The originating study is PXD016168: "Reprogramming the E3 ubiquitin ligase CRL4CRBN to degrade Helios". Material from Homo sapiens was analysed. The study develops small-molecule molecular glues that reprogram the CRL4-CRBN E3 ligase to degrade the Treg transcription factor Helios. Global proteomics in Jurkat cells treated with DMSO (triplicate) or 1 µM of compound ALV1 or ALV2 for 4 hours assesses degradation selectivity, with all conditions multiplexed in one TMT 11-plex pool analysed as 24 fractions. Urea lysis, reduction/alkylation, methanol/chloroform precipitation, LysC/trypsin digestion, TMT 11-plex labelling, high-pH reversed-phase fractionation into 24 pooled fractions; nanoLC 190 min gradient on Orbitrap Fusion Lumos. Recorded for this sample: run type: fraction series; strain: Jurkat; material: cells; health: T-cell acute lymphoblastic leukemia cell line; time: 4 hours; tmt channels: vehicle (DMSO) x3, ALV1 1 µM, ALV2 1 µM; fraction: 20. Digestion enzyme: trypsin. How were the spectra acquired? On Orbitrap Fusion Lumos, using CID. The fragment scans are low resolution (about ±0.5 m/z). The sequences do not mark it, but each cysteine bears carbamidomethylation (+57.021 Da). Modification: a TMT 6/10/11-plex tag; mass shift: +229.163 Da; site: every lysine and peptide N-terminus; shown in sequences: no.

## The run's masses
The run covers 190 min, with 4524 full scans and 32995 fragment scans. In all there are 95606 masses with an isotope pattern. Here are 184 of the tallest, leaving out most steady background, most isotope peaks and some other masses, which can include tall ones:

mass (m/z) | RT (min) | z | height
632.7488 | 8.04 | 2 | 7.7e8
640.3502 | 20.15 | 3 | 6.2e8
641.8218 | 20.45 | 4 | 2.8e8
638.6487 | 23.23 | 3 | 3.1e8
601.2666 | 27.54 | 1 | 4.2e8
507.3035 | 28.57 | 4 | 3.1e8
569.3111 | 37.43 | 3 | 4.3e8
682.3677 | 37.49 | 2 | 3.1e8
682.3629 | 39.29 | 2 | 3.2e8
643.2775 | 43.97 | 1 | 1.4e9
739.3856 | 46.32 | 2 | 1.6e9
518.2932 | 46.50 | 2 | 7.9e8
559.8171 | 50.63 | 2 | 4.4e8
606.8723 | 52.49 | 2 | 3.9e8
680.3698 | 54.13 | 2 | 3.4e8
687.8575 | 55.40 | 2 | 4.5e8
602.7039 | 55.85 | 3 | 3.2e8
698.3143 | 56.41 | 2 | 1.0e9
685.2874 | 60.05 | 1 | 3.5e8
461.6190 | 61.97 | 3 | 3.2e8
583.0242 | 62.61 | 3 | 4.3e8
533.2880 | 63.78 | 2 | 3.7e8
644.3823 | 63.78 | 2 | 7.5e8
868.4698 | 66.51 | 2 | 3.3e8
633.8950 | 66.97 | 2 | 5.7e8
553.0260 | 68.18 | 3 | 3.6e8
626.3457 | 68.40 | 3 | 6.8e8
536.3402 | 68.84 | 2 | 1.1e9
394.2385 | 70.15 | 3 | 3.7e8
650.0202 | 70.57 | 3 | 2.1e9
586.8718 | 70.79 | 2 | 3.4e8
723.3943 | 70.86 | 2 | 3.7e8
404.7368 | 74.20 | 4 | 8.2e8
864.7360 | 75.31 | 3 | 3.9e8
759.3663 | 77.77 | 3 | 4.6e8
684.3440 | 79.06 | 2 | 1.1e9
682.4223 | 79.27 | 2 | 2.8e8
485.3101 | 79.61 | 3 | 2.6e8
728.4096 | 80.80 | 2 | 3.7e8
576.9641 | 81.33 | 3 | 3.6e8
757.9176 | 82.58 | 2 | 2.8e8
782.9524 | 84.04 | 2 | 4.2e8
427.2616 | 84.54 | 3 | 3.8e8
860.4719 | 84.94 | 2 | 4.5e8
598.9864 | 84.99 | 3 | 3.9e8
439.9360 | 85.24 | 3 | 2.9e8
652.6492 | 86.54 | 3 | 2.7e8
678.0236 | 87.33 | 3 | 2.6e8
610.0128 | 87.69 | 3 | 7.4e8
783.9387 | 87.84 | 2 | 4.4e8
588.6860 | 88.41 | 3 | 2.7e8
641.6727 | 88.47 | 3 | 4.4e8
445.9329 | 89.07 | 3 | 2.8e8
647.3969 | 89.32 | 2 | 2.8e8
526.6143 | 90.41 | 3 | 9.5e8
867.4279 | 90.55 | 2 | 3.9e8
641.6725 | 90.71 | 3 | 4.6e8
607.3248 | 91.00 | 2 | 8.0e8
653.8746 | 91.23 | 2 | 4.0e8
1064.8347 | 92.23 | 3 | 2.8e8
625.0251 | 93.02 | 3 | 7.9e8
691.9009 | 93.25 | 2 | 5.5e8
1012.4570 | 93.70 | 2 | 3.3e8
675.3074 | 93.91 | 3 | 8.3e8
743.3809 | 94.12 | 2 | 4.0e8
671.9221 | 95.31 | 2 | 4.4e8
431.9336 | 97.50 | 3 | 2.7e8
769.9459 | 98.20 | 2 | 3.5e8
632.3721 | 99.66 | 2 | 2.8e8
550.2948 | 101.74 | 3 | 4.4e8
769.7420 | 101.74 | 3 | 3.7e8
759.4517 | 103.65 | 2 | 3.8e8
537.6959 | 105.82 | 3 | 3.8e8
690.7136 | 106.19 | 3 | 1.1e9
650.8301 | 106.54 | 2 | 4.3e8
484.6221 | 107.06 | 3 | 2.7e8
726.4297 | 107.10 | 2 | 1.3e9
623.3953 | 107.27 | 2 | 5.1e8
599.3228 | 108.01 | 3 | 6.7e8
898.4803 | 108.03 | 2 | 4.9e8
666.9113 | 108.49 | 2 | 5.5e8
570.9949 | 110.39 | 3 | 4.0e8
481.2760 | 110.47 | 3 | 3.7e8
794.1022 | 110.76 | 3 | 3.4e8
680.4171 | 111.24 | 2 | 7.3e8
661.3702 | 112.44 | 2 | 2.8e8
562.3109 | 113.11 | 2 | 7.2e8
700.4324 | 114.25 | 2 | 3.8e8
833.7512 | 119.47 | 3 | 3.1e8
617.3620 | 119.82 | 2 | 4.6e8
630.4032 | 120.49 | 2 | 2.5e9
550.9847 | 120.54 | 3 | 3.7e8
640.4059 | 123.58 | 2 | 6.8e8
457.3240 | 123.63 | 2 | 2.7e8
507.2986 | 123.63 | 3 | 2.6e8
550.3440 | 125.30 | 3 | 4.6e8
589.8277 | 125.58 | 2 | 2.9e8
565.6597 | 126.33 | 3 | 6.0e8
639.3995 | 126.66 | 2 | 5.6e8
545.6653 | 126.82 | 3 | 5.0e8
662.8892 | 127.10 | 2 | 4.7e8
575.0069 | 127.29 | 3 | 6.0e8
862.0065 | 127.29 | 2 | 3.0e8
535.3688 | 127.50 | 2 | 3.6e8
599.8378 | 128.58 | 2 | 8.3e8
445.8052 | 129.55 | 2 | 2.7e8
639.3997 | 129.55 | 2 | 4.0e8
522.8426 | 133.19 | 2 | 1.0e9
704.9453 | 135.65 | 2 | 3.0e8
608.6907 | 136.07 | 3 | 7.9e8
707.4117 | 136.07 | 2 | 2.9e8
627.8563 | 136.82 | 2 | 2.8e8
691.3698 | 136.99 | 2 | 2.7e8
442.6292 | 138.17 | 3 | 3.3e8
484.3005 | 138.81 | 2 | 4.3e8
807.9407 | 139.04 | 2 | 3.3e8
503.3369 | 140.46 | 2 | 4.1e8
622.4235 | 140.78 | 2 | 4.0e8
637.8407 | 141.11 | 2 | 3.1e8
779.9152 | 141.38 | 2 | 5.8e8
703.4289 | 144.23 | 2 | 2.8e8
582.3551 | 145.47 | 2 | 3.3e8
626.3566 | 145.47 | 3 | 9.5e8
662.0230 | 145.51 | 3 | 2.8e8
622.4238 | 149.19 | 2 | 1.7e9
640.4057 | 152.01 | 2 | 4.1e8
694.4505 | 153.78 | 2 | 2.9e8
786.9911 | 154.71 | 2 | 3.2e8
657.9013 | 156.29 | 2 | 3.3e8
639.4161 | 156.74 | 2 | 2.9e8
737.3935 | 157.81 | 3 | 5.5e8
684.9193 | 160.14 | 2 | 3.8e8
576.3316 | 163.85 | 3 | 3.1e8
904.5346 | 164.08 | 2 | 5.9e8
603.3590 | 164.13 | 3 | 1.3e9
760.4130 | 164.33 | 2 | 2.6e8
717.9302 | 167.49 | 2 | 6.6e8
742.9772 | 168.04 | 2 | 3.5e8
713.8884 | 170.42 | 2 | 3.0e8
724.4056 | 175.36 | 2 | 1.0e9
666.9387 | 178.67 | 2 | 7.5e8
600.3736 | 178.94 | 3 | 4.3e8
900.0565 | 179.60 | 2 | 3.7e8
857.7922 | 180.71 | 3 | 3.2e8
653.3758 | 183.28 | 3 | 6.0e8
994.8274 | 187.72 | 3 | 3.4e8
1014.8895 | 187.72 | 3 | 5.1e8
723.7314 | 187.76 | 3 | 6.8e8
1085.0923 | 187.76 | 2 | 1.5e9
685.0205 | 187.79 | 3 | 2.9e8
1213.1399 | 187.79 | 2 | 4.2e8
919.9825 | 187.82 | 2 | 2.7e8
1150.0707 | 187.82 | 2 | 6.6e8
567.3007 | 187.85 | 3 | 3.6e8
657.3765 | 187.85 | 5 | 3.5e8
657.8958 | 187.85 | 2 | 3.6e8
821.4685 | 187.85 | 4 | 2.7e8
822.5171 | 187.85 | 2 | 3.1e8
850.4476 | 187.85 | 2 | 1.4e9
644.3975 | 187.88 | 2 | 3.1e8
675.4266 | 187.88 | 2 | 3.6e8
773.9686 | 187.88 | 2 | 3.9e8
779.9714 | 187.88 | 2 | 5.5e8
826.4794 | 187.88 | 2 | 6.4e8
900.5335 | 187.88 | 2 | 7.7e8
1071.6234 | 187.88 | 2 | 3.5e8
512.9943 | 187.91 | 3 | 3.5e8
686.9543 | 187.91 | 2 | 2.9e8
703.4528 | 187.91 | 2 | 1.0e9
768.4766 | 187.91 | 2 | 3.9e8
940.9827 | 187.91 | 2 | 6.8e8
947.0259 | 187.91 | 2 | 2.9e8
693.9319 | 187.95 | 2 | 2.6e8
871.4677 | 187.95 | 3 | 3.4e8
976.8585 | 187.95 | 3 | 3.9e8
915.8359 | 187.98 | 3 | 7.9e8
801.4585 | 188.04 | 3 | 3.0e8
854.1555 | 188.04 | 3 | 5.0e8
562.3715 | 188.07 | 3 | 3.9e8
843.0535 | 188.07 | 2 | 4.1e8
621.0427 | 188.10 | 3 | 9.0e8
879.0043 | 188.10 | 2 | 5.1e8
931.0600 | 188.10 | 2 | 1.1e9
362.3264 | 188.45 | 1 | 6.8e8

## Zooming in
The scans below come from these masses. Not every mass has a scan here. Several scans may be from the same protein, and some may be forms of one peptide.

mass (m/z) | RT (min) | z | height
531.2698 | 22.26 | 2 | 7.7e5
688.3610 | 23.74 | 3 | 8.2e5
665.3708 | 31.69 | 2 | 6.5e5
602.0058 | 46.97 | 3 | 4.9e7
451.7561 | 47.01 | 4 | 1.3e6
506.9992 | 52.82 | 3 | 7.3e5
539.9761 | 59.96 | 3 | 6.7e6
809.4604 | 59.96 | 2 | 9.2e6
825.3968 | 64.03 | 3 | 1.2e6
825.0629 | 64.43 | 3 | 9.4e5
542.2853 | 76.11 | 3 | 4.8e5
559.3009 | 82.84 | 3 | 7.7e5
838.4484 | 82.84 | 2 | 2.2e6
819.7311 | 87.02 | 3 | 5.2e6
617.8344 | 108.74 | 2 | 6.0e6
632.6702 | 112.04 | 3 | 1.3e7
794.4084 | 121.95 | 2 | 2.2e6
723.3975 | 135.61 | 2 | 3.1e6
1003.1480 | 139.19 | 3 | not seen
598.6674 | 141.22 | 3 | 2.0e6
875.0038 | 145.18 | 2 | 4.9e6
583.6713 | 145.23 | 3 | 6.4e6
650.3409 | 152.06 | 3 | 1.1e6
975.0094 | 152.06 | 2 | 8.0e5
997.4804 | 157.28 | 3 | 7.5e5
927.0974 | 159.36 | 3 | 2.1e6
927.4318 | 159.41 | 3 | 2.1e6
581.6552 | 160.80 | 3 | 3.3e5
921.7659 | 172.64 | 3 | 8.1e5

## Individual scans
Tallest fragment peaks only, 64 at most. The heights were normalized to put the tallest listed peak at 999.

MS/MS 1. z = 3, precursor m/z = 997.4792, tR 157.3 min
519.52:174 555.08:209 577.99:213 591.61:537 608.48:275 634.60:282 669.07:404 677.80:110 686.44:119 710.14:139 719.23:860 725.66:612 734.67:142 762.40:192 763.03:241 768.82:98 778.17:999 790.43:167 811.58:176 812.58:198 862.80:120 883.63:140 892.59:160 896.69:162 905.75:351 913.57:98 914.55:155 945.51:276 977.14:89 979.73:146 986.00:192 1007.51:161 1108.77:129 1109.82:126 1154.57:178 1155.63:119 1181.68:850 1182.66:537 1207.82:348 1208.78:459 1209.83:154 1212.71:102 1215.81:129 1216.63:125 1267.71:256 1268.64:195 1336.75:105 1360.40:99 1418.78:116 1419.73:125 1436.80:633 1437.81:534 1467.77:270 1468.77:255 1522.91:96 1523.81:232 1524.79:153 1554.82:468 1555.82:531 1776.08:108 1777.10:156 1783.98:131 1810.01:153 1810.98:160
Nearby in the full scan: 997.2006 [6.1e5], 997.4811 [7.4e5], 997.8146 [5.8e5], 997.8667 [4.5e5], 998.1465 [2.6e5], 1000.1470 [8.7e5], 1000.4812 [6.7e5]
Candidate: NSNMSDEFISLSPGTPPSTLSSSSYR (fairly confident)
Annotation:
* 686.44 = y6
* 1181.68 = y11
* 591.61 = y11++
* 1436.80 = y14
* 719.23 = y14++
* 1523.81 = y15
* 762.40 = y15++
* 862.80 = y17++
* 1007.51 = b7
* 1154.57 = b8
* 577.99 = b8++
* 1267.71 = b9
* 1467.77 = b11
* 1554.82 = b12
* 778.17 = b12++
* 1810.01 = b15
* 905.75 = b15++
* 1418.78 = y14-H2O
* 1419.73 = y14-NH3
* 1336.75 = b10-H2O
* 896.69 = b15-H2O++
* 1155.63 = b8 isotope
* 1182.66 = y11 isotope
* 1268.64 = b9 isotope
* 1437.81 = y14 isotope
* 1468.77 = b11 isotope
* 1524.79 = y15 isotope
* 1555.82 = b12 isotope
* 1810.98 = b15 isotope

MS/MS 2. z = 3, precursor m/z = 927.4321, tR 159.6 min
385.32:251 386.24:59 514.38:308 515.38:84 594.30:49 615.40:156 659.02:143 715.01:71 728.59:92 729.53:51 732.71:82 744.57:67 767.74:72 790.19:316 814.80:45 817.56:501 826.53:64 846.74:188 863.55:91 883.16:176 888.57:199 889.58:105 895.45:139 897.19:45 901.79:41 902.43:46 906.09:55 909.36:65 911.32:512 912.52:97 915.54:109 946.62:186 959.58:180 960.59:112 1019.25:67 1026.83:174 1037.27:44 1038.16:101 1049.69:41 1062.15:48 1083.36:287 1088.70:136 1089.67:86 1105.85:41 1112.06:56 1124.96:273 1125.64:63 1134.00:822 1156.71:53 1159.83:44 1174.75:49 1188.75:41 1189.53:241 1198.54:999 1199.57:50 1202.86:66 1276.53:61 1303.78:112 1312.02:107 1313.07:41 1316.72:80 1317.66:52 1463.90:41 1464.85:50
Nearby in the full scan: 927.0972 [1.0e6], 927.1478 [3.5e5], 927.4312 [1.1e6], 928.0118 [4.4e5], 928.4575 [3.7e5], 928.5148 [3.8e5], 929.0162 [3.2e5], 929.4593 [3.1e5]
Candidate: HM(+15.99)DSQVEDEFDLEACLTEPLR isolated at M+1 (leaning) / HM(+15.99)DSQ(+0.98)VEDEFDLEACLTEPLR (doubtful)
A deamidated peptide is hard to tell from a heavier isotope of the unmodified one.
Annotation, taking the likeliest candidate:
* 385.32 = y3
* 615.40 = y5
* 728.59 = y6
* 888.57 = y7
* 959.58 = y8
* 1088.70 = y9
* 594.30 = b8++
* 790.19 = b11++
* 846.74 = b12++
* 911.32 = b13++
* 946.62 = b14++
* 1026.83 = b15++
* 1083.36 = b16++
* 826.53 = b5-H2O
* 915.54 = a6
* 514.38 = y4 or b2
* 659.02 = y11++ or b9++
* 732.71 = y12++ or b10++
* 386.24 = y3 isotope
* 729.53 = y6 isotope
* 889.58 = y7 isotope
* 960.59 = y8 isotope
* 1089.67 = y9 isotope

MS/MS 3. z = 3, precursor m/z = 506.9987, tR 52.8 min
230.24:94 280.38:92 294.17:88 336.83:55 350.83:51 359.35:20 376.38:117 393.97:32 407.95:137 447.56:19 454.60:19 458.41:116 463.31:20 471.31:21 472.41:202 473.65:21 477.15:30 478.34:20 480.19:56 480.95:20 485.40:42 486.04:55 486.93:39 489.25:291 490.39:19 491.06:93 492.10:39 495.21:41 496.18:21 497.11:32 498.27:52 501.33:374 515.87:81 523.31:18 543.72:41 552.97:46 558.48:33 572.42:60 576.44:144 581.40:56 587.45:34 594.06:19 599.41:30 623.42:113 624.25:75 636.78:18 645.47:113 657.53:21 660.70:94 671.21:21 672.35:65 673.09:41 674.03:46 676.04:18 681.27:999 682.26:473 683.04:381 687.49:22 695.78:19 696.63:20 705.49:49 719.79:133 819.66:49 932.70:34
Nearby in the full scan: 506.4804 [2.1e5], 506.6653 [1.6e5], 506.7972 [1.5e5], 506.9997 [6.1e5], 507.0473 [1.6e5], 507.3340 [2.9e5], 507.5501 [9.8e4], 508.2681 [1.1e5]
Candidate: KLNESLK (confident)
Annotation:
* 376.38 = y1
* 489.25 = y2
* 576.44 = y3
* 705.49 = y4
* 819.66 = y5
* 932.70 = y6
* 587.45 = b1
* 294.17 = b1++
* 407.95 = b3++
* 515.87 = b5++
* 572.42 = b6++
* 558.48 = y3-H2O
* 472.41 = b4++ or y2-NH3
* 501.33 = precursor-H2O+++
* 490.39 = y2 isotope

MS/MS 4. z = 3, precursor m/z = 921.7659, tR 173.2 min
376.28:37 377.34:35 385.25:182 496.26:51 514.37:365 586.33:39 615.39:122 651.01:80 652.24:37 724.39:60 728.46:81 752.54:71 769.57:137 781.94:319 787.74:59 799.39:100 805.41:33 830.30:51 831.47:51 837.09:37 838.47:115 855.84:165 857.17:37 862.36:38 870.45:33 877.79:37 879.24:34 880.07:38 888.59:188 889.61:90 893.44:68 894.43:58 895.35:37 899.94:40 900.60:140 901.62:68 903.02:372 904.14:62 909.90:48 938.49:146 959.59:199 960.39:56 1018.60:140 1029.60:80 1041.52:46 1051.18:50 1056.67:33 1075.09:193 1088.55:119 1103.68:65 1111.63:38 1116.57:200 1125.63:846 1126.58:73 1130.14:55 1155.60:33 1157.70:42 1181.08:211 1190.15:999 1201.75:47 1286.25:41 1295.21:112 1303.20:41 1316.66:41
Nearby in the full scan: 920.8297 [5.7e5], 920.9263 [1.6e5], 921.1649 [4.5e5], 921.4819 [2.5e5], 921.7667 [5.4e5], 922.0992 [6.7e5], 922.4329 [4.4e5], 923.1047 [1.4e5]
Candidate: HMDSQVEDEFDLEACLTEPLR (confident)
Annotation:
* 385.25 = y3
* 514.37 = y4
* 615.39 = y5
* 728.46 = y6
* 888.59 = y7
* 959.59 = y8
* 1088.55 = y9
* 1201.75 = y10
* 1316.66 = y11
* 1056.67 = b7
* 586.33 = b8++
* 724.39 = b10++
* 781.94 = b11++
* 838.47 = b12++
* 903.02 = b13++
* 938.49 = b14++
* 1018.60 = b15++
* 1075.09 = b16++
* 1125.63 = b17++
* 1190.15 = b18++
* 1295.21 = b20++
* 496.26 = y4-H2O
* 870.45 = y7-H2O
* 1116.57 = b17-H2O++
* 1181.08 = b18-H2O++
* 889.61 = y7 isotope
* 960.39 = y8 isotope

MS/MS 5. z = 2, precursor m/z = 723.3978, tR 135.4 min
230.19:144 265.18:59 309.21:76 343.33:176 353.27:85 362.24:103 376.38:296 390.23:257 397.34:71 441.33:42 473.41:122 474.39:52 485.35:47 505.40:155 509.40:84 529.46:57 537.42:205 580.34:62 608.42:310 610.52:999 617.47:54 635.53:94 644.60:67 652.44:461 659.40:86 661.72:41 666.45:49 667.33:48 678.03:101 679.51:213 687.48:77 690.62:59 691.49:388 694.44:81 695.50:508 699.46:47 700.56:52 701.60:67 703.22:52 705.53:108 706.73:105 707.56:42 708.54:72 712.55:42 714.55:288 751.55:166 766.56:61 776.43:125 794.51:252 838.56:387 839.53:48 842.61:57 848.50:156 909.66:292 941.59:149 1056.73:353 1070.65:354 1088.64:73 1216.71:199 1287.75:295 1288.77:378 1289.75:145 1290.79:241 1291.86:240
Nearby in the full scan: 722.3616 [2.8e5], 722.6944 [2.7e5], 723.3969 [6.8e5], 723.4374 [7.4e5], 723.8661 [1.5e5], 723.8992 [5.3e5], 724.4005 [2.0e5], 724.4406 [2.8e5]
Candidate: CFASVFEK (confident)
Annotation:
* 376.38 = y1
* 505.40 = y2
* 652.44 = y3
* 751.55 = y4
* 838.56 = y5
* 909.66 = y6
* 1056.73 = y7
* 390.23 = b1
* 537.42 = b2
* 608.42 = b3
* 695.50 = b4
* 794.51 = b5
* 941.59 = b6
* 1070.65 = b7
* 635.53 = y3-NH3
* 776.43 = b5-H2O
* 362.24 = a1
* 509.40 = a2
* 580.34 = a3
* 766.56 = a5
* 714.55 = precursor-H2O++
* 839.53 = y5 isotope

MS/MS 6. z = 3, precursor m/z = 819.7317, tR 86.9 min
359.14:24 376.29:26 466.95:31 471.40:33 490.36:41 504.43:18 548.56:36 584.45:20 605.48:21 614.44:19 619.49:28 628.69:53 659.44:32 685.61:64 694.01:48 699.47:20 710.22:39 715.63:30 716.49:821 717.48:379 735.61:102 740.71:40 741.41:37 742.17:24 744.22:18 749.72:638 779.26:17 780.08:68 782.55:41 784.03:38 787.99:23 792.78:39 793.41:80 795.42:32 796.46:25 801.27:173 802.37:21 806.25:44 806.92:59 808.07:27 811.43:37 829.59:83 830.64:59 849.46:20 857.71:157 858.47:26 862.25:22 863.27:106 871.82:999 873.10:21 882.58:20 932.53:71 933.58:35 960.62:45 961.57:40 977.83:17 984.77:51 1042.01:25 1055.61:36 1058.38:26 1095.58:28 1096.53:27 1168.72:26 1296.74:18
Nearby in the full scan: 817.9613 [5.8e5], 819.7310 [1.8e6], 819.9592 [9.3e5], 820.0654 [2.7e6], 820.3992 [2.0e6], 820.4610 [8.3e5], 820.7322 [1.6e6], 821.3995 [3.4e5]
Candidate: EIYCHYCNQMIPENK (confident)
Annotation:
* 376.29 = y1
* 490.36 = y2
* 716.49 = y4
* 829.59 = y5
* 960.62 = y6
* 795.42 = b4
* 932.53 = b5
* 1095.58 = b6
* 749.72 = b9++
* 871.82 = b11++
* 699.47 = y4-NH3
* 863.27 = b11-NH3++
* 717.48 = y4 isotope
* 933.58 = b5 isotope

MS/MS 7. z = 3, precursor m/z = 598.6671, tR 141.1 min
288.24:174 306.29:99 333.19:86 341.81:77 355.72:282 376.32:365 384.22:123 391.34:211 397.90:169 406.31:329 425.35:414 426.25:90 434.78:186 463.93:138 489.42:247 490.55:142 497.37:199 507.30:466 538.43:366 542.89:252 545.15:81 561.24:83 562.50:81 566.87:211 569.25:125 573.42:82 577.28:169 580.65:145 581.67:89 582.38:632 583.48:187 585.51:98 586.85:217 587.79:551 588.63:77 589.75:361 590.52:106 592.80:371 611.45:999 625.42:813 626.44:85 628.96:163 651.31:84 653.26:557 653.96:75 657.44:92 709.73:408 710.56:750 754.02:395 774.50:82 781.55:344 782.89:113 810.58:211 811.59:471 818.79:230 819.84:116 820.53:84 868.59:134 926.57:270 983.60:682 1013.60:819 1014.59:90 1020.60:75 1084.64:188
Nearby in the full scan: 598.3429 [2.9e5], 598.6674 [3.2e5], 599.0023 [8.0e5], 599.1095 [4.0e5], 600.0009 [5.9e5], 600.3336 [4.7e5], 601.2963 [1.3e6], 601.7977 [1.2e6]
Candidate: PGINVASDWSIHLR (confident)
Annotation:
* 288.24 = y2
* 425.35 = y3
* 538.43 = y4
* 625.42 = y5
* 811.59 = y6
* 406.31 = y6++
* 926.57 = y7
* 463.93 = y7++
* 1013.60 = y8
* 507.30 = y8++
* 1084.64 = y9
* 542.89 = y9++
* 384.22 = b2
* 497.37 = b3
* 611.45 = b4
* 710.56 = b5
* 781.55 = b6
* 868.59 = b7
* 434.78 = b7++
* 983.60 = b8
* 585.51 = b9++
* 628.96 = b10++
* 754.02 = b12++
* 810.58 = b13++
* 426.25 = y3 isotope
* 626.44 = y5 isotope
* 1014.59 = y8 isotope

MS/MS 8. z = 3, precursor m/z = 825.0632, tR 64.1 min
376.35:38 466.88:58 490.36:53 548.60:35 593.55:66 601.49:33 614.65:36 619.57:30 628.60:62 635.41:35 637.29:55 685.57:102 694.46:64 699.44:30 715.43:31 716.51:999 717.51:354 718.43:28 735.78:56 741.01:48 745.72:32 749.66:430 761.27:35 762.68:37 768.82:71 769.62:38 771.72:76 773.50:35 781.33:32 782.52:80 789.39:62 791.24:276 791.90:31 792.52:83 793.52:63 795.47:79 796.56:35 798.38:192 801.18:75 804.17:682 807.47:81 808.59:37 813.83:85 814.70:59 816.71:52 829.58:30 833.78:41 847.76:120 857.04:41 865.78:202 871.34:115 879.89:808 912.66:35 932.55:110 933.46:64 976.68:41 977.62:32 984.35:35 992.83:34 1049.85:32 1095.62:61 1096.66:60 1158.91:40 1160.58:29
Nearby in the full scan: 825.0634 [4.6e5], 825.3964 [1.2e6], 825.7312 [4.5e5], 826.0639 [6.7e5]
Against scan 6, the neutral mass is about 15.99 Da heavier. The peaks in common include scan 6's b4, b5, b6, b9++, y1, y2, y4 and y5. Shifted by that mass: that scan's y6 to 976.68.
Candidate: EIYCHYCNQM(+15.99)IPENK (confident)
Annotation:
* 376.35 = y1
* 490.36 = y2
* 716.51 = y4
* 829.58 = y5
* 976.68 = y6
* 635.41 = b3
* 795.47 = b4
* 932.55 = b5
* 1095.62 = b6
* 685.57 = b8++
* 749.66 = b9++
* 813.83 = b10-H2O++
* 717.51 = y4 isotope
* 796.56 = b4 isotope
* 933.46 = b5 isotope
* 977.62 = y6 isotope

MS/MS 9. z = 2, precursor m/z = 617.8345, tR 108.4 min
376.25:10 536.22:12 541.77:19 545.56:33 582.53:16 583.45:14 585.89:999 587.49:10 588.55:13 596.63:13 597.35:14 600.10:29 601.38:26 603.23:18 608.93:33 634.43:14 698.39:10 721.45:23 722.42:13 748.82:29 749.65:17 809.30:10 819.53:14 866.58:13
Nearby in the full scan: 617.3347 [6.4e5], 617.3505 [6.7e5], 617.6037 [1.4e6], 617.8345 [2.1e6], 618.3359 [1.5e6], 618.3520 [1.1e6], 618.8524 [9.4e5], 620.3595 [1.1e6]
Candidate: WFVM(+15.99)GPPR (fairly confident)
Annotation:
* 545.56 = b2-H2O
* 608.93 = precursor-H2O++

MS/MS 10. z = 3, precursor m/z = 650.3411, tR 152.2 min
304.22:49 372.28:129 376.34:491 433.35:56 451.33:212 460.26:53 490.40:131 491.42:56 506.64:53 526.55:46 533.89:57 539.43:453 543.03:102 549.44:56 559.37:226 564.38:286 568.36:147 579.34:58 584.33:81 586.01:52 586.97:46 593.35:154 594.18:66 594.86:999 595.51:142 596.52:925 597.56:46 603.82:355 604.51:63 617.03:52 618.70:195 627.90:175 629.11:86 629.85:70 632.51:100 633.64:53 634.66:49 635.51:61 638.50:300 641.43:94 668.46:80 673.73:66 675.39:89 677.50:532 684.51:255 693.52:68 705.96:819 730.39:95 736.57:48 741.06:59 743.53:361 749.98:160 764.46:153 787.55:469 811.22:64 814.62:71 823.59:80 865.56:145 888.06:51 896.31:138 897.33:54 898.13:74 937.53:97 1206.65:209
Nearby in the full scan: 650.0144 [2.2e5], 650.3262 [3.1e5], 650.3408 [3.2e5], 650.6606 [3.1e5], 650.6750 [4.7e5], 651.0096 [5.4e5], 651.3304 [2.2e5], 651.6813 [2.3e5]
Candidate: QLFGDDETAFGYK (confident)
Annotation:
* 376.34 = y1
* 539.43 = y2
* 596.52 = y3
* 743.53 = y4
* 372.28 = y4++
* 814.62 = y5
* 675.39 = b4
* 568.36 = b8++
* 1206.65 = b9
* 603.82 = b9++
* 677.50 = b10++
* 705.96 = b11++
* 787.55 = b12++
* 579.34 = y3-NH3
* 559.37 = b8-H2O++
* 594.86 = b9-H2O++
* 668.46 = b10-H2O++
* 597.56 = y3 isotope

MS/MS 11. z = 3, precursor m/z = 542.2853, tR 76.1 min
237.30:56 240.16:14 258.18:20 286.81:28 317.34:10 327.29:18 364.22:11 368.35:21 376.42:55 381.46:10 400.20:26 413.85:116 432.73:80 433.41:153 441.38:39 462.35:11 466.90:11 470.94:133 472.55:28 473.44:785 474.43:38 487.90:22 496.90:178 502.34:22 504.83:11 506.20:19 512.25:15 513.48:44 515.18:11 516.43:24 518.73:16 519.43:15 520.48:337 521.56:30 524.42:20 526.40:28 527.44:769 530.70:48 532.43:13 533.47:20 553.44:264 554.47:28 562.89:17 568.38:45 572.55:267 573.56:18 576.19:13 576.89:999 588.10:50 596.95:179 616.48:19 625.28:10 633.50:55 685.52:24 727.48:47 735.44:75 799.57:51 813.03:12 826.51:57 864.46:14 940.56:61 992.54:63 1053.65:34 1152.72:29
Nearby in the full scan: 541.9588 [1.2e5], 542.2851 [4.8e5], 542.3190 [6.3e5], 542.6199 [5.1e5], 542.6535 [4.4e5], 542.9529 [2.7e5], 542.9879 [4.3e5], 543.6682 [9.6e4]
Candidate: N(+0.98)GWM(+15.99)EQISGK (fairly confident)
Annotation:
* 376.42 = y1
* 433.41 = y2
* 520.48 = y3
* 633.50 = y4
* 735.44 = b4
* 864.46 = b5
* 432.73 = b5++
* 992.54 = b6
* 496.90 = b6++
* 553.44 = b7++
* 596.95 = b8++
* 502.34 = y3-H2O
* 487.90 = b6-H2O++
* 521.56 = y3 isotope

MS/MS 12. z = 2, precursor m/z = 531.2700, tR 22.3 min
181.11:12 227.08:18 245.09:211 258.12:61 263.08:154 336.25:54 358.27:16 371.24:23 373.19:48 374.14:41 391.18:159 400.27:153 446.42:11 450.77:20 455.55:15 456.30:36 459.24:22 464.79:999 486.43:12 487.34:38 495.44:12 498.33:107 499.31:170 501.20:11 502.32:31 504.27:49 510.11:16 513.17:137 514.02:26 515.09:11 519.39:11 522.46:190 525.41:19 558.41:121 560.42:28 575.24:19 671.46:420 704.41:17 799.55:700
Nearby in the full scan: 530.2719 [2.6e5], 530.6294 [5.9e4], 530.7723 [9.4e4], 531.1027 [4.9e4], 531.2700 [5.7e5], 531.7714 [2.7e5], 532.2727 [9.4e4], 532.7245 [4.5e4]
Candidate: QEALQED (confident)
Annotation:
* 263.08 = y2
* 391.18 = y3
* 504.27 = y4
* 487.34 = b2
* 558.41 = b3
* 671.46 = b4
* 799.55 = b5
* 245.09 = y2-H2O
* 373.19 = y3-H2O
* 459.24 = a2
* 522.46 = precursor-H2O++

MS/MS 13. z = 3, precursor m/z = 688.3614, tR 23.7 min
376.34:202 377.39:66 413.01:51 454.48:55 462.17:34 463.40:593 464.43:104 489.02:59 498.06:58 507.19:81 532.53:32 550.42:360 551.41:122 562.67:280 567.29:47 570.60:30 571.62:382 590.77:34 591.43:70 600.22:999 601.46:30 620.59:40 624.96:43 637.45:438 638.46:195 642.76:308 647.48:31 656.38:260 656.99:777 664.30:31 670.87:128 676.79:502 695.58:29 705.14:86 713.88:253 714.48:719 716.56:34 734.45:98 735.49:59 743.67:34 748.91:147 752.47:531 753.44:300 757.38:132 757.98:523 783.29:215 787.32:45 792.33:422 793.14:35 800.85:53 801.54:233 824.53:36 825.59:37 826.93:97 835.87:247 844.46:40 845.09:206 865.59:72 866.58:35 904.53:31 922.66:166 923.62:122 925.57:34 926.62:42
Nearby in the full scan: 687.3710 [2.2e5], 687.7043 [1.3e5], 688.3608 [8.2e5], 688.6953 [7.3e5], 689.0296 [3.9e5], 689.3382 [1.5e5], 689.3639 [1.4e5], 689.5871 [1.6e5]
Candidate: VHTQETSEGLDSSSK (confident)
Annotation:
* 376.34 = y1
* 463.40 = y2
* 550.42 = y3
* 637.45 = y4
* 752.47 = y5
* 865.59 = y6
* 922.66 = y7
* 695.58 = b4
* 824.53 = b5
* 925.57 = b6
* 507.19 = b7++
* 571.62 = b8++
* 600.22 = b9++
* 656.38 = b10++
* 713.88 = b11++
* 757.38 = b12++
* 844.46 = b14++
* 734.45 = y5-H2O
* 904.53 = y7-H2O
* 705.14 = b11-H2O++
* 377.39 = y1 isotope
* 464.43 = y2 isotope
* 551.41 = y3 isotope
* 638.46 = y4 isotope
* 753.44 = y5 isotope
* 866.58 = y6 isotope
* 923.62 = y7 isotope

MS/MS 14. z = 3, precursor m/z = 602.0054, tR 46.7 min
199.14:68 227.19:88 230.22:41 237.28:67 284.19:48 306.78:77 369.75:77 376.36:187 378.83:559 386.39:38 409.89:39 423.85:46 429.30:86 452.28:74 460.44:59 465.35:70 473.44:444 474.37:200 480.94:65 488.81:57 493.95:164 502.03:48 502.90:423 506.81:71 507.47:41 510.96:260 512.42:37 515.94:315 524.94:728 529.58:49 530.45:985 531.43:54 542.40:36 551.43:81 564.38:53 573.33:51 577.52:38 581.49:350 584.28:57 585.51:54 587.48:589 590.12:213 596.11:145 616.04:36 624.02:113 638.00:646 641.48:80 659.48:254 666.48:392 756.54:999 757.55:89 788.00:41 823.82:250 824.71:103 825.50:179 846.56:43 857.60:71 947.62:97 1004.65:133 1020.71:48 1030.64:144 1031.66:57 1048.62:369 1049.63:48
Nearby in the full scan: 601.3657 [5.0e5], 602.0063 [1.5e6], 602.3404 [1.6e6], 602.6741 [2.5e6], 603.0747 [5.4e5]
Candidate: RPESFTTPEGPK (confident)
Annotation:
* 376.36 = y1
* 473.44 = y2
* 237.28 = y2++
* 530.45 = y3
* 659.48 = y4
* 756.54 = y5
* 378.83 = y5++
* 857.60 = y6
* 429.30 = y6++
* 386.39 = b1
* 306.78 = b3++
* 846.56 = b5
* 423.85 = b5++
* 947.62 = b6
* 1048.62 = b7
* 524.94 = b7++
* 573.33 = b8++
* 638.00 = b9++
* 666.48 = b10++
* 512.42 = y3-H2O
* 641.48 = y4-H2O
* 1030.64 = b7-H2O
* 515.94 = b7-H2O++
* 564.38 = b8-H2O++
* 596.11 = precursor-H2O+++
* 531.43 = y3 isotope
* 757.55 = y5 isotope
* 1049.63 = b7 isotope

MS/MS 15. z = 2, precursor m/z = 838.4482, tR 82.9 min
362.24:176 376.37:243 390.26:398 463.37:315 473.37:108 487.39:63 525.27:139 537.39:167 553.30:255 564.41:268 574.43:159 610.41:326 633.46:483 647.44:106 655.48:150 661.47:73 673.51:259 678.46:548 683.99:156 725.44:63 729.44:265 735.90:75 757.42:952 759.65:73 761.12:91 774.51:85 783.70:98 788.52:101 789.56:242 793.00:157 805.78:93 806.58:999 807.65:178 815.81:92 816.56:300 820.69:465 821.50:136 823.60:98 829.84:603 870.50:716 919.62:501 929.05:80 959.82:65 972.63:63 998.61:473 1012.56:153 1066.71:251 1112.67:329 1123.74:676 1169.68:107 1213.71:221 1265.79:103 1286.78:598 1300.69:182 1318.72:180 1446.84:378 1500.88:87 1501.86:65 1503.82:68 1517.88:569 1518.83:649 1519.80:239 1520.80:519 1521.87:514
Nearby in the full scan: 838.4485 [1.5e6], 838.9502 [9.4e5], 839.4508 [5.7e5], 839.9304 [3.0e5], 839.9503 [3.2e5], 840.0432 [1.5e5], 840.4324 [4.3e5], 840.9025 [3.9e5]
Candidate: CYGFIQNTSK (confident)
Annotation:
* 376.37 = y1
* 463.37 = y2
* 564.41 = y3
* 678.46 = y4
* 806.58 = y5
* 919.62 = y6
* 1066.71 = y7
* 1123.74 = y8
* 1286.78 = y9
* 390.26 = b1
* 553.30 = b2
* 610.41 = b3
* 757.42 = b4
* 870.50 = b5
* 998.61 = b6
* 1112.67 = b7
* 1213.71 = b8
* 1300.69 = b9
* 661.47 = y4-NH3
* 788.52 = y5-H2O
* 789.56 = y5-NH3
* 362.24 = a1
* 525.27 = a2
* 729.44 = a4
* 829.84 = precursor-H2O++
* 807.65 = y5 isotope

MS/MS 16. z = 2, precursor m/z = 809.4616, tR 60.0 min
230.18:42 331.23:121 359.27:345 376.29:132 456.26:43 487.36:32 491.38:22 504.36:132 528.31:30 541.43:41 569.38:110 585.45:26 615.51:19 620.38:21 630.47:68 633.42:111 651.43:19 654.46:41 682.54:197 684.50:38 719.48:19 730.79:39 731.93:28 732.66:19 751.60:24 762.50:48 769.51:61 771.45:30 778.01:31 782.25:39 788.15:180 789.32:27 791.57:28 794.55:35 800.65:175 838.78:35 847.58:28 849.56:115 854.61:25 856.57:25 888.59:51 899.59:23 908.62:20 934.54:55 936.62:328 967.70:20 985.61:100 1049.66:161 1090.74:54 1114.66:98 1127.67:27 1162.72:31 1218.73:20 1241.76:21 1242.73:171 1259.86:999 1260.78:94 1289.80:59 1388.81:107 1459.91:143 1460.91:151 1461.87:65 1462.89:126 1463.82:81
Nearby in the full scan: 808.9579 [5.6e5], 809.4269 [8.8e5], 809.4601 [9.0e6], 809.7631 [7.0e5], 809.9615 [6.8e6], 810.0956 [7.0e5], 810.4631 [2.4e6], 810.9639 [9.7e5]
Candidate: EPIISSEEQK (confident)
Annotation:
* 376.29 = y1
* 504.36 = y2
* 633.42 = y3
* 762.50 = y4
* 849.56 = y5
* 936.62 = y6
* 1049.66 = y7
* 1162.72 = y8
* 1259.86 = y9
* 630.47 = y9++
* 359.27 = b1
* 456.26 = b2
* 569.38 = b3
* 682.54 = b4
* 769.51 = b5
* 856.57 = b6
* 985.61 = b7
* 1114.66 = b8
* 1242.73 = b9
* 487.36 = y2-NH3
* 615.51 = y3-H2O
* 1241.76 = y9-H2O
* 751.60 = b5-H2O
* 967.70 = b7-H2O
* 331.23 = a1
* 541.43 = a3
* 654.46 = a4
* 800.65 = precursor-H2O++
* 1260.78 = y9 isotope

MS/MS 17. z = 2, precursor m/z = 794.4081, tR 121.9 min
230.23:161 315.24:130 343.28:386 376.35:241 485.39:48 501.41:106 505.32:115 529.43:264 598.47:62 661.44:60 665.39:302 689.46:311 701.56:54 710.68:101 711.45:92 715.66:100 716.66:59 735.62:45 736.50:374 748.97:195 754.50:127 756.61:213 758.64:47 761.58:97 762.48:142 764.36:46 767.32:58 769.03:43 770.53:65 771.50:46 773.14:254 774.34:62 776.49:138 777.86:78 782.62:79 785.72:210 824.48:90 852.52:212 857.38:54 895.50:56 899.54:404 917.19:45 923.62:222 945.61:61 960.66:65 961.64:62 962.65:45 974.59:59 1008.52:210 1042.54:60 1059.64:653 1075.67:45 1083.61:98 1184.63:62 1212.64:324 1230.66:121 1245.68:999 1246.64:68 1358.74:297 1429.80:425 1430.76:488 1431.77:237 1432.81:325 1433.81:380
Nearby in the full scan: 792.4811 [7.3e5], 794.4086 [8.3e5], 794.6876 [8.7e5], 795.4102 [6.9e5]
Candidate: LWCYACEK (confident)
Annotation:
* 376.35 = y1
* 505.32 = y2
* 665.39 = y3
* 736.50 = y4
* 899.54 = y5
* 1059.64 = y6
* 1245.68 = y7
* 343.28 = b1
* 529.43 = b2
* 689.46 = b3
* 852.52 = b4
* 923.62 = b5
* 1083.61 = b6
* 1212.64 = b7
* 1042.54 = y6-NH3
* 315.24 = a1
* 501.41 = a2
* 661.44 = a3
* 824.48 = a4
* 895.50 = a5
* 1184.63 = a7
* 785.72 = precursor-H2O++
* 1246.64 = y7 isotope

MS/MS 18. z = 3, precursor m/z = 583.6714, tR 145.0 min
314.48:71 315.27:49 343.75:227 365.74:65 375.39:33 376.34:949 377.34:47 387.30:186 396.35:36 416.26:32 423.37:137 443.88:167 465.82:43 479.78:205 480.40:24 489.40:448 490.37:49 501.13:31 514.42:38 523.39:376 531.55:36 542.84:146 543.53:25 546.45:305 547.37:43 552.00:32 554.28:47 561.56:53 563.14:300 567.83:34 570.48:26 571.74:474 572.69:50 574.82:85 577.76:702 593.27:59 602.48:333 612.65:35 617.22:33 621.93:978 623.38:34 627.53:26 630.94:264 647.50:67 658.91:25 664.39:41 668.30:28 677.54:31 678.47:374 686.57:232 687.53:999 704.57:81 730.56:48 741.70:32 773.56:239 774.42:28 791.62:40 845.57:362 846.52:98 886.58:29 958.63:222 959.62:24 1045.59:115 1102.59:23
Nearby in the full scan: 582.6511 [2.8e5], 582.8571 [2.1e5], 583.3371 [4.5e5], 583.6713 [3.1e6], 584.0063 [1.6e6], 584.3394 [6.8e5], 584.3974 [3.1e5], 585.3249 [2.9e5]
Candidate: LNCLDISGTGLK (confident)
Annotation:
* 376.34 = y1
* 489.40 = y2
* 546.45 = y3
* 647.50 = y4
* 704.57 = y5
* 791.62 = y6
* 396.35 = y6++
* 730.56 = b4
* 845.57 = b5
* 423.37 = b5++
* 958.63 = b6
* 479.78 = b6++
* 1045.59 = b7
* 523.39 = b7++
* 1102.59 = b8
* 552.00 = b8++
* 602.48 = b9++
* 630.94 = b10++
* 687.53 = b11++
* 686.57 = y5-H2O
* 773.56 = y6-H2O
* 387.30 = y6-H2O++
* 886.58 = y7-H2O
* 443.88 = y7-H2O++
* 542.84 = b8-H2O++
* 621.93 = b10-H2O++
* 678.47 = b11-H2O++
* 577.76 = precursor-H2O+++
* 377.34 = y1 isotope
* 490.37 = y2 isotope
* 547.37 = y3 isotope
* 774.42 = y6-H2O isotope
* 846.52 = b5 isotope
* 959.62 = b6 isotope

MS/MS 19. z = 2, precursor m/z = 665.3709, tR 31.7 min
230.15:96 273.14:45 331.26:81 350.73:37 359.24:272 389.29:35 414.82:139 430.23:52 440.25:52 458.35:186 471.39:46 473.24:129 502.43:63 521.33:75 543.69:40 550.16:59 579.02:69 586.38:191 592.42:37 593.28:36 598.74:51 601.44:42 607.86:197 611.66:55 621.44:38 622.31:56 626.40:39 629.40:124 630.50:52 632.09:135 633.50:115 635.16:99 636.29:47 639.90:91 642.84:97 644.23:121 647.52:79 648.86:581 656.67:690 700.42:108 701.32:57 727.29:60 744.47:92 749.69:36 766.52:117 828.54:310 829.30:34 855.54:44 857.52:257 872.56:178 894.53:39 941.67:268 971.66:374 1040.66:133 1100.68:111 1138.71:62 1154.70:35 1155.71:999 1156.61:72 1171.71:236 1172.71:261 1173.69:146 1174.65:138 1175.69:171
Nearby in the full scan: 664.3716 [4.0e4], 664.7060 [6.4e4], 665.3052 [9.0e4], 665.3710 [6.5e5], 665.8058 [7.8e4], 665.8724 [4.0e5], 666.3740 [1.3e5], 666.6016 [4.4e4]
Candidate: EVQNQLVDR (confident)
Annotation:
* 389.29 = y3
* 502.43 = y4
* 744.47 = y6
* 872.56 = y7
* 971.66 = y8
* 359.24 = b1
* 458.35 = b2
* 586.38 = b3
* 700.42 = b4
* 828.54 = b5
* 941.67 = b6
* 1040.66 = b7
* 1155.71 = b8
* 273.14 = y2-NH3
* 855.54 = y7-NH3
* 440.25 = b2-H2O
* 1138.71 = b8-NH3
* 331.26 = a1
* 656.67 = precursor-H2O++
* 701.32 = b4 isotope
* 1156.61 = b8 isotope

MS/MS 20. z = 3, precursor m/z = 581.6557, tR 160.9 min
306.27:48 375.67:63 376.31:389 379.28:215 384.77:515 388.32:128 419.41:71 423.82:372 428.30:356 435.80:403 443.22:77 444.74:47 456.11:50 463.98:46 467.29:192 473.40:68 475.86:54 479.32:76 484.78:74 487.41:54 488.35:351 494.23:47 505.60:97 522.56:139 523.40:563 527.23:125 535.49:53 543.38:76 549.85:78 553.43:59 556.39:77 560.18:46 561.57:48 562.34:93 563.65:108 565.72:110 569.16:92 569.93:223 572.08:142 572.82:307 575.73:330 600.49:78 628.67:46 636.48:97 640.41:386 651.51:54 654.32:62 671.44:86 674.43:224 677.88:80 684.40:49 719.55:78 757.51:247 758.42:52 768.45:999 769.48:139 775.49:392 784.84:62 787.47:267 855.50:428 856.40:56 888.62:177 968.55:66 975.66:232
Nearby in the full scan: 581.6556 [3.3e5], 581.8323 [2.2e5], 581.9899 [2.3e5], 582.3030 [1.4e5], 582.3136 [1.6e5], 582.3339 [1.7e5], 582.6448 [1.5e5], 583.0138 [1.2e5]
Candidate: LLSMTLSPDLHMR (confident)
Annotation:
* 306.27 = y2
* 443.22 = y3
* 556.39 = y4
* 671.44 = y5
* 768.45 = y6
* 384.77 = y6++
* 855.50 = y7
* 968.55 = y8
* 484.78 = y8++
* 535.49 = y9++
* 543.38 = b3
* 674.43 = b4
* 775.49 = b5
* 388.32 = b5++
* 888.62 = b6
* 975.66 = b7
* 488.35 = b7++
* 719.55 = b11++
* 654.32 = y5-NH3
* 757.51 = b5-H2O
* 435.80 = b6-H2O++
* 479.32 = b7-H2O++
* 428.30 = y7++ or a2
* 575.73 = precursor-H2O+++
* 758.42 = b5-H2O isotope
* 769.48 = y6 isotope
* 856.40 = y7 isotope

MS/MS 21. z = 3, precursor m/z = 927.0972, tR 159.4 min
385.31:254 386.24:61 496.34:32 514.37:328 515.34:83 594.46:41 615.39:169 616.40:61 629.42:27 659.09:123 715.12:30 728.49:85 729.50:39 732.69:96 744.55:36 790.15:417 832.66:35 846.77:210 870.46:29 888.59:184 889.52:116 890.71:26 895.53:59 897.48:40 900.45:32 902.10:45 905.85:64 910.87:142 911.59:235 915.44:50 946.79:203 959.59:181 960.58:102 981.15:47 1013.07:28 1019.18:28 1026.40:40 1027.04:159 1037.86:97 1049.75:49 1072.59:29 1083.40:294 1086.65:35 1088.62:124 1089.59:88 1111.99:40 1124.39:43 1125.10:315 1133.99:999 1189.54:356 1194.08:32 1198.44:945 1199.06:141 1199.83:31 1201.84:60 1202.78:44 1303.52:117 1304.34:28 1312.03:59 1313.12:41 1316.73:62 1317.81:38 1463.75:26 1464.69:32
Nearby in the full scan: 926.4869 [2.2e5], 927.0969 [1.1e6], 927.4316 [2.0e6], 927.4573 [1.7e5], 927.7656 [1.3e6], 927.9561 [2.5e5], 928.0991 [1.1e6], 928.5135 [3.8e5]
Relative to scan 4, this peptide measures about 15.99 Da heavier. Shared peaks include that scan's y3, y5, y6, y7, y8, y9 and y10. Moved by the same mass, divided by the ion's charge: that scan's b7 to 1072.59, b8++ to 594.46, b11++ to 790.15, b12++ to 846.77, b13++ to 910.87.
Candidate: HM(+15.99)DSQVEDEFDLEACLTEPLR (confident)
Annotation:
* 385.31 = y3
* 615.39 = y5
* 728.49 = y6
* 888.59 = y7
* 959.59 = y8
* 1088.62 = y9
* 1201.84 = y10
* 629.42 = b3
* 1072.59 = b7
* 594.46 = b8++
* 790.15 = b11++
* 846.77 = b12++
* 910.87 = b13++
* 946.79 = b14++
* 1026.40 = b15++
* 1083.40 = b16++
* 1198.44 = b18++
* 1303.52 = b20++
* 870.46 = y7-H2O
* 902.10 = b13-H2O++
* 514.37 = y4 or b2
* 659.09 = y11++ or b9++
* 732.69 = y12++ or b10++
* 1133.99 = y19++ or b17++
* 386.24 = y3 isotope
* 616.40 = y5 isotope
* 729.50 = y6 isotope
* 889.52 = y7 isotope
* 960.58 = y8 isotope
* 1089.59 = y9 isotope
* 1202.78 = y10 isotope

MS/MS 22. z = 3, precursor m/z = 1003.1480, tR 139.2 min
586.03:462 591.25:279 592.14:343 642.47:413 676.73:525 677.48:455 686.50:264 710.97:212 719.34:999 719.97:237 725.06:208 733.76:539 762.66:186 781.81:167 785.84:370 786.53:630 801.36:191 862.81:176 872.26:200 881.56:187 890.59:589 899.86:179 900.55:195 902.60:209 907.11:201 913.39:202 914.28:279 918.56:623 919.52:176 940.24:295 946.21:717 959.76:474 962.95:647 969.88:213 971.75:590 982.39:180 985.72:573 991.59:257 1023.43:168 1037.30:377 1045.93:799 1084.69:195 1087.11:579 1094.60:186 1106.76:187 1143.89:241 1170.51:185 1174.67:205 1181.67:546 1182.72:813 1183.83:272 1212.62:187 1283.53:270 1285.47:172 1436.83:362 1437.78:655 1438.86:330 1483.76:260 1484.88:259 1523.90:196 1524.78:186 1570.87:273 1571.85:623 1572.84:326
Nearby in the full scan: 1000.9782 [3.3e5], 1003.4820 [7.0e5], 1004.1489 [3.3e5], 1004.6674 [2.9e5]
Candidate: NSNM(+15.99)SDEFISLSPGTPPSTLSSSSYR isolated at M+1 (fairly confident)
Annotation:
* 686.50 = y6
* 900.55 = y8
* 1084.69 = y10
* 1181.67 = y11
* 591.25 = y11++
* 1436.83 = y14
* 719.34 = y14++
* 1523.90 = y15
* 762.66 = y15++
* 1023.43 = b7
* 1170.51 = b8
* 1283.53 = b9
* 1483.76 = b11
* 1570.87 = b12
* 913.39 = b15++
* 862.81 = b14++ or y17++
* 1484.88 = b11 isotope
* 1524.78 = y15 isotope

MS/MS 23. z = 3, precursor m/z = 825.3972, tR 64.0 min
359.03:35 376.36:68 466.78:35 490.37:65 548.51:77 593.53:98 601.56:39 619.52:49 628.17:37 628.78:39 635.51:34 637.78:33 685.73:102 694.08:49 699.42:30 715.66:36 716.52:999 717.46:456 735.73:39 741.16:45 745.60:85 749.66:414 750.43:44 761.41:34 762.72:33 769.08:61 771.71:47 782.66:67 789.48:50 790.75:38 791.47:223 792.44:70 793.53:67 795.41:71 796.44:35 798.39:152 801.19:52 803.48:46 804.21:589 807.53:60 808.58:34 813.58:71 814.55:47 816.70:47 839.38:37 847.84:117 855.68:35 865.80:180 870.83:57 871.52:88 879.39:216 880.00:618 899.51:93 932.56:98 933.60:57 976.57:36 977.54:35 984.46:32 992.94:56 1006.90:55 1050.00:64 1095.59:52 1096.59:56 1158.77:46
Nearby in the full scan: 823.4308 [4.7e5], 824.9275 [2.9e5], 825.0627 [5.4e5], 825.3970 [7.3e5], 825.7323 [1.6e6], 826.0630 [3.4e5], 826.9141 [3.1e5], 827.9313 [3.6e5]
Candidate: EIYCHYCNQM(+15.99)IPENK isolated at M+1 (fairly confident) / EIYCHYCN(+0.98)QM(+15.99)IPENK (doubtful)
A deamidated peptide is hard to tell from a heavier isotope of the unmodified one.
Annotation, taking the likeliest candidate:
* 376.36 = y1
* 490.37 = y2
* 716.52 = y4
* 976.57 = y6
* 635.51 = b3
* 795.41 = b4
* 932.56 = b5
* 1095.59 = b6
* 685.73 = b8++
* 749.66 = b9++
* 879.39 = b11++
* 699.42 = y4-NH3
* 717.46 = y4 isotope
* 796.44 = b4 isotope
* 933.60 = b5 isotope

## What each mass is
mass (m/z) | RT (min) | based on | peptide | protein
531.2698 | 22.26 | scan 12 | QEALQED | ERCC6L
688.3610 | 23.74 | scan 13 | VHTQETSEGLDSSSK | GSTCD
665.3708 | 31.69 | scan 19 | EVQNQLVDR | CIP2A
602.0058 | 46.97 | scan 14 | RPESFTTPEGPK | SLBP
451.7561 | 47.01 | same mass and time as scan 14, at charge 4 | RPESFTTPEGPK | SLBP
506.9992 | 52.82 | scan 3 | KLNESLK | CIP2A
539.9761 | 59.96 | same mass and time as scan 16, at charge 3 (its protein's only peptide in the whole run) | EPIISSEEQK | CFAP298 (rests on one peptide)
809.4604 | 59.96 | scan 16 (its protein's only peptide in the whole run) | EPIISSEEQK | CFAP298 (rests on one peptide)
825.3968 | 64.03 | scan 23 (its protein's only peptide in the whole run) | EIYCHYCNQM(+15.99)IPENK isolated at M+1 | XAF1 (rests on one peptide)
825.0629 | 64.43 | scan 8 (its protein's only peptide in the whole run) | EIYCHYCNQM(+15.99)IPENK | XAF1 (rests on one peptide)
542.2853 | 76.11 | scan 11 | N(+0.98)GWM(+15.99)EQISGK | HP1BP3
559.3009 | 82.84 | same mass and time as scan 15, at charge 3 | CYGFIQNTSK | GSTCD
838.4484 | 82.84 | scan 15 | CYGFIQNTSK | GSTCD
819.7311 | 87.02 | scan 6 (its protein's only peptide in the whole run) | EIYCHYCNQMIPENK | XAF1 (rests on one peptide)
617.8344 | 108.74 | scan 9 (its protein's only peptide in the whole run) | WFVM(+15.99)GPPR | JMJD6 (rests on one peptide)
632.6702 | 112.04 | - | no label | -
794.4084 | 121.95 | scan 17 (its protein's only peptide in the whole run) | LWCYACEK | USP20 (rests on one peptide)
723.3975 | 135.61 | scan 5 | CFASVFEK | ARPC2
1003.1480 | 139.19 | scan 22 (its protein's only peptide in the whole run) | NSNM(+15.99)SDEFISLSPGTPPSTLSSSSYR isolated at M+1 | BARD1 (rests on one peptide)
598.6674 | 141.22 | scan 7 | PGINVASDWSIHLR | GANAB
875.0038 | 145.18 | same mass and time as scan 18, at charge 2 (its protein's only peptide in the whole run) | LNCLDISGTGLK | LRRC42 (rests on one peptide)
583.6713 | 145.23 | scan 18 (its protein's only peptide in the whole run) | LNCLDISGTGLK | LRRC42 (rests on one peptide)
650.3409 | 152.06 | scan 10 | QLFGDDETAFGYK | HAT1
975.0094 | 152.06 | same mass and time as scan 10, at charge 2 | QLFGDDETAFGYK | HAT1
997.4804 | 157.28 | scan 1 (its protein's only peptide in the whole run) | NSNMSDEFISLSPGTPPSTLSSSSYR | BARD1 (rests on one peptide)
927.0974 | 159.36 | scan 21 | HM(+15.99)DSQVEDEFDLEACLTEPLR | SLBP
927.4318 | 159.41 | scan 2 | HM(+15.99)DSQVEDEFDLEACLTEPLR isolated at M+1 (uncertain) | SLBP
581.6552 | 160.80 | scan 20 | LLSMTLSPDLHMR | TBCD
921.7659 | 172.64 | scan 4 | HMDSQVEDEFDLEACLTEPLR | SLBP

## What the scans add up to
- Scans 2, 4, 14 and 21: 2 peptides of Histone RNA hairpin-binding protein (SLBP, Q14493). These scans cover residues 56-67 and 244-264 of its 270 residues.
- Scans 3 and 19: 2 peptides of Protein CIP2A (CIP2A, Q8TCG1). These scans cover residues 764-770 and 789-797 of its 905 residues.
- Scans 13 and 15: 2 peptides of Glutathione S-transferase C-terminal domain-containing protein (GSTCD, Q8NEC7). These scans cover residues 221-235 and 540-549 of its 633 residues.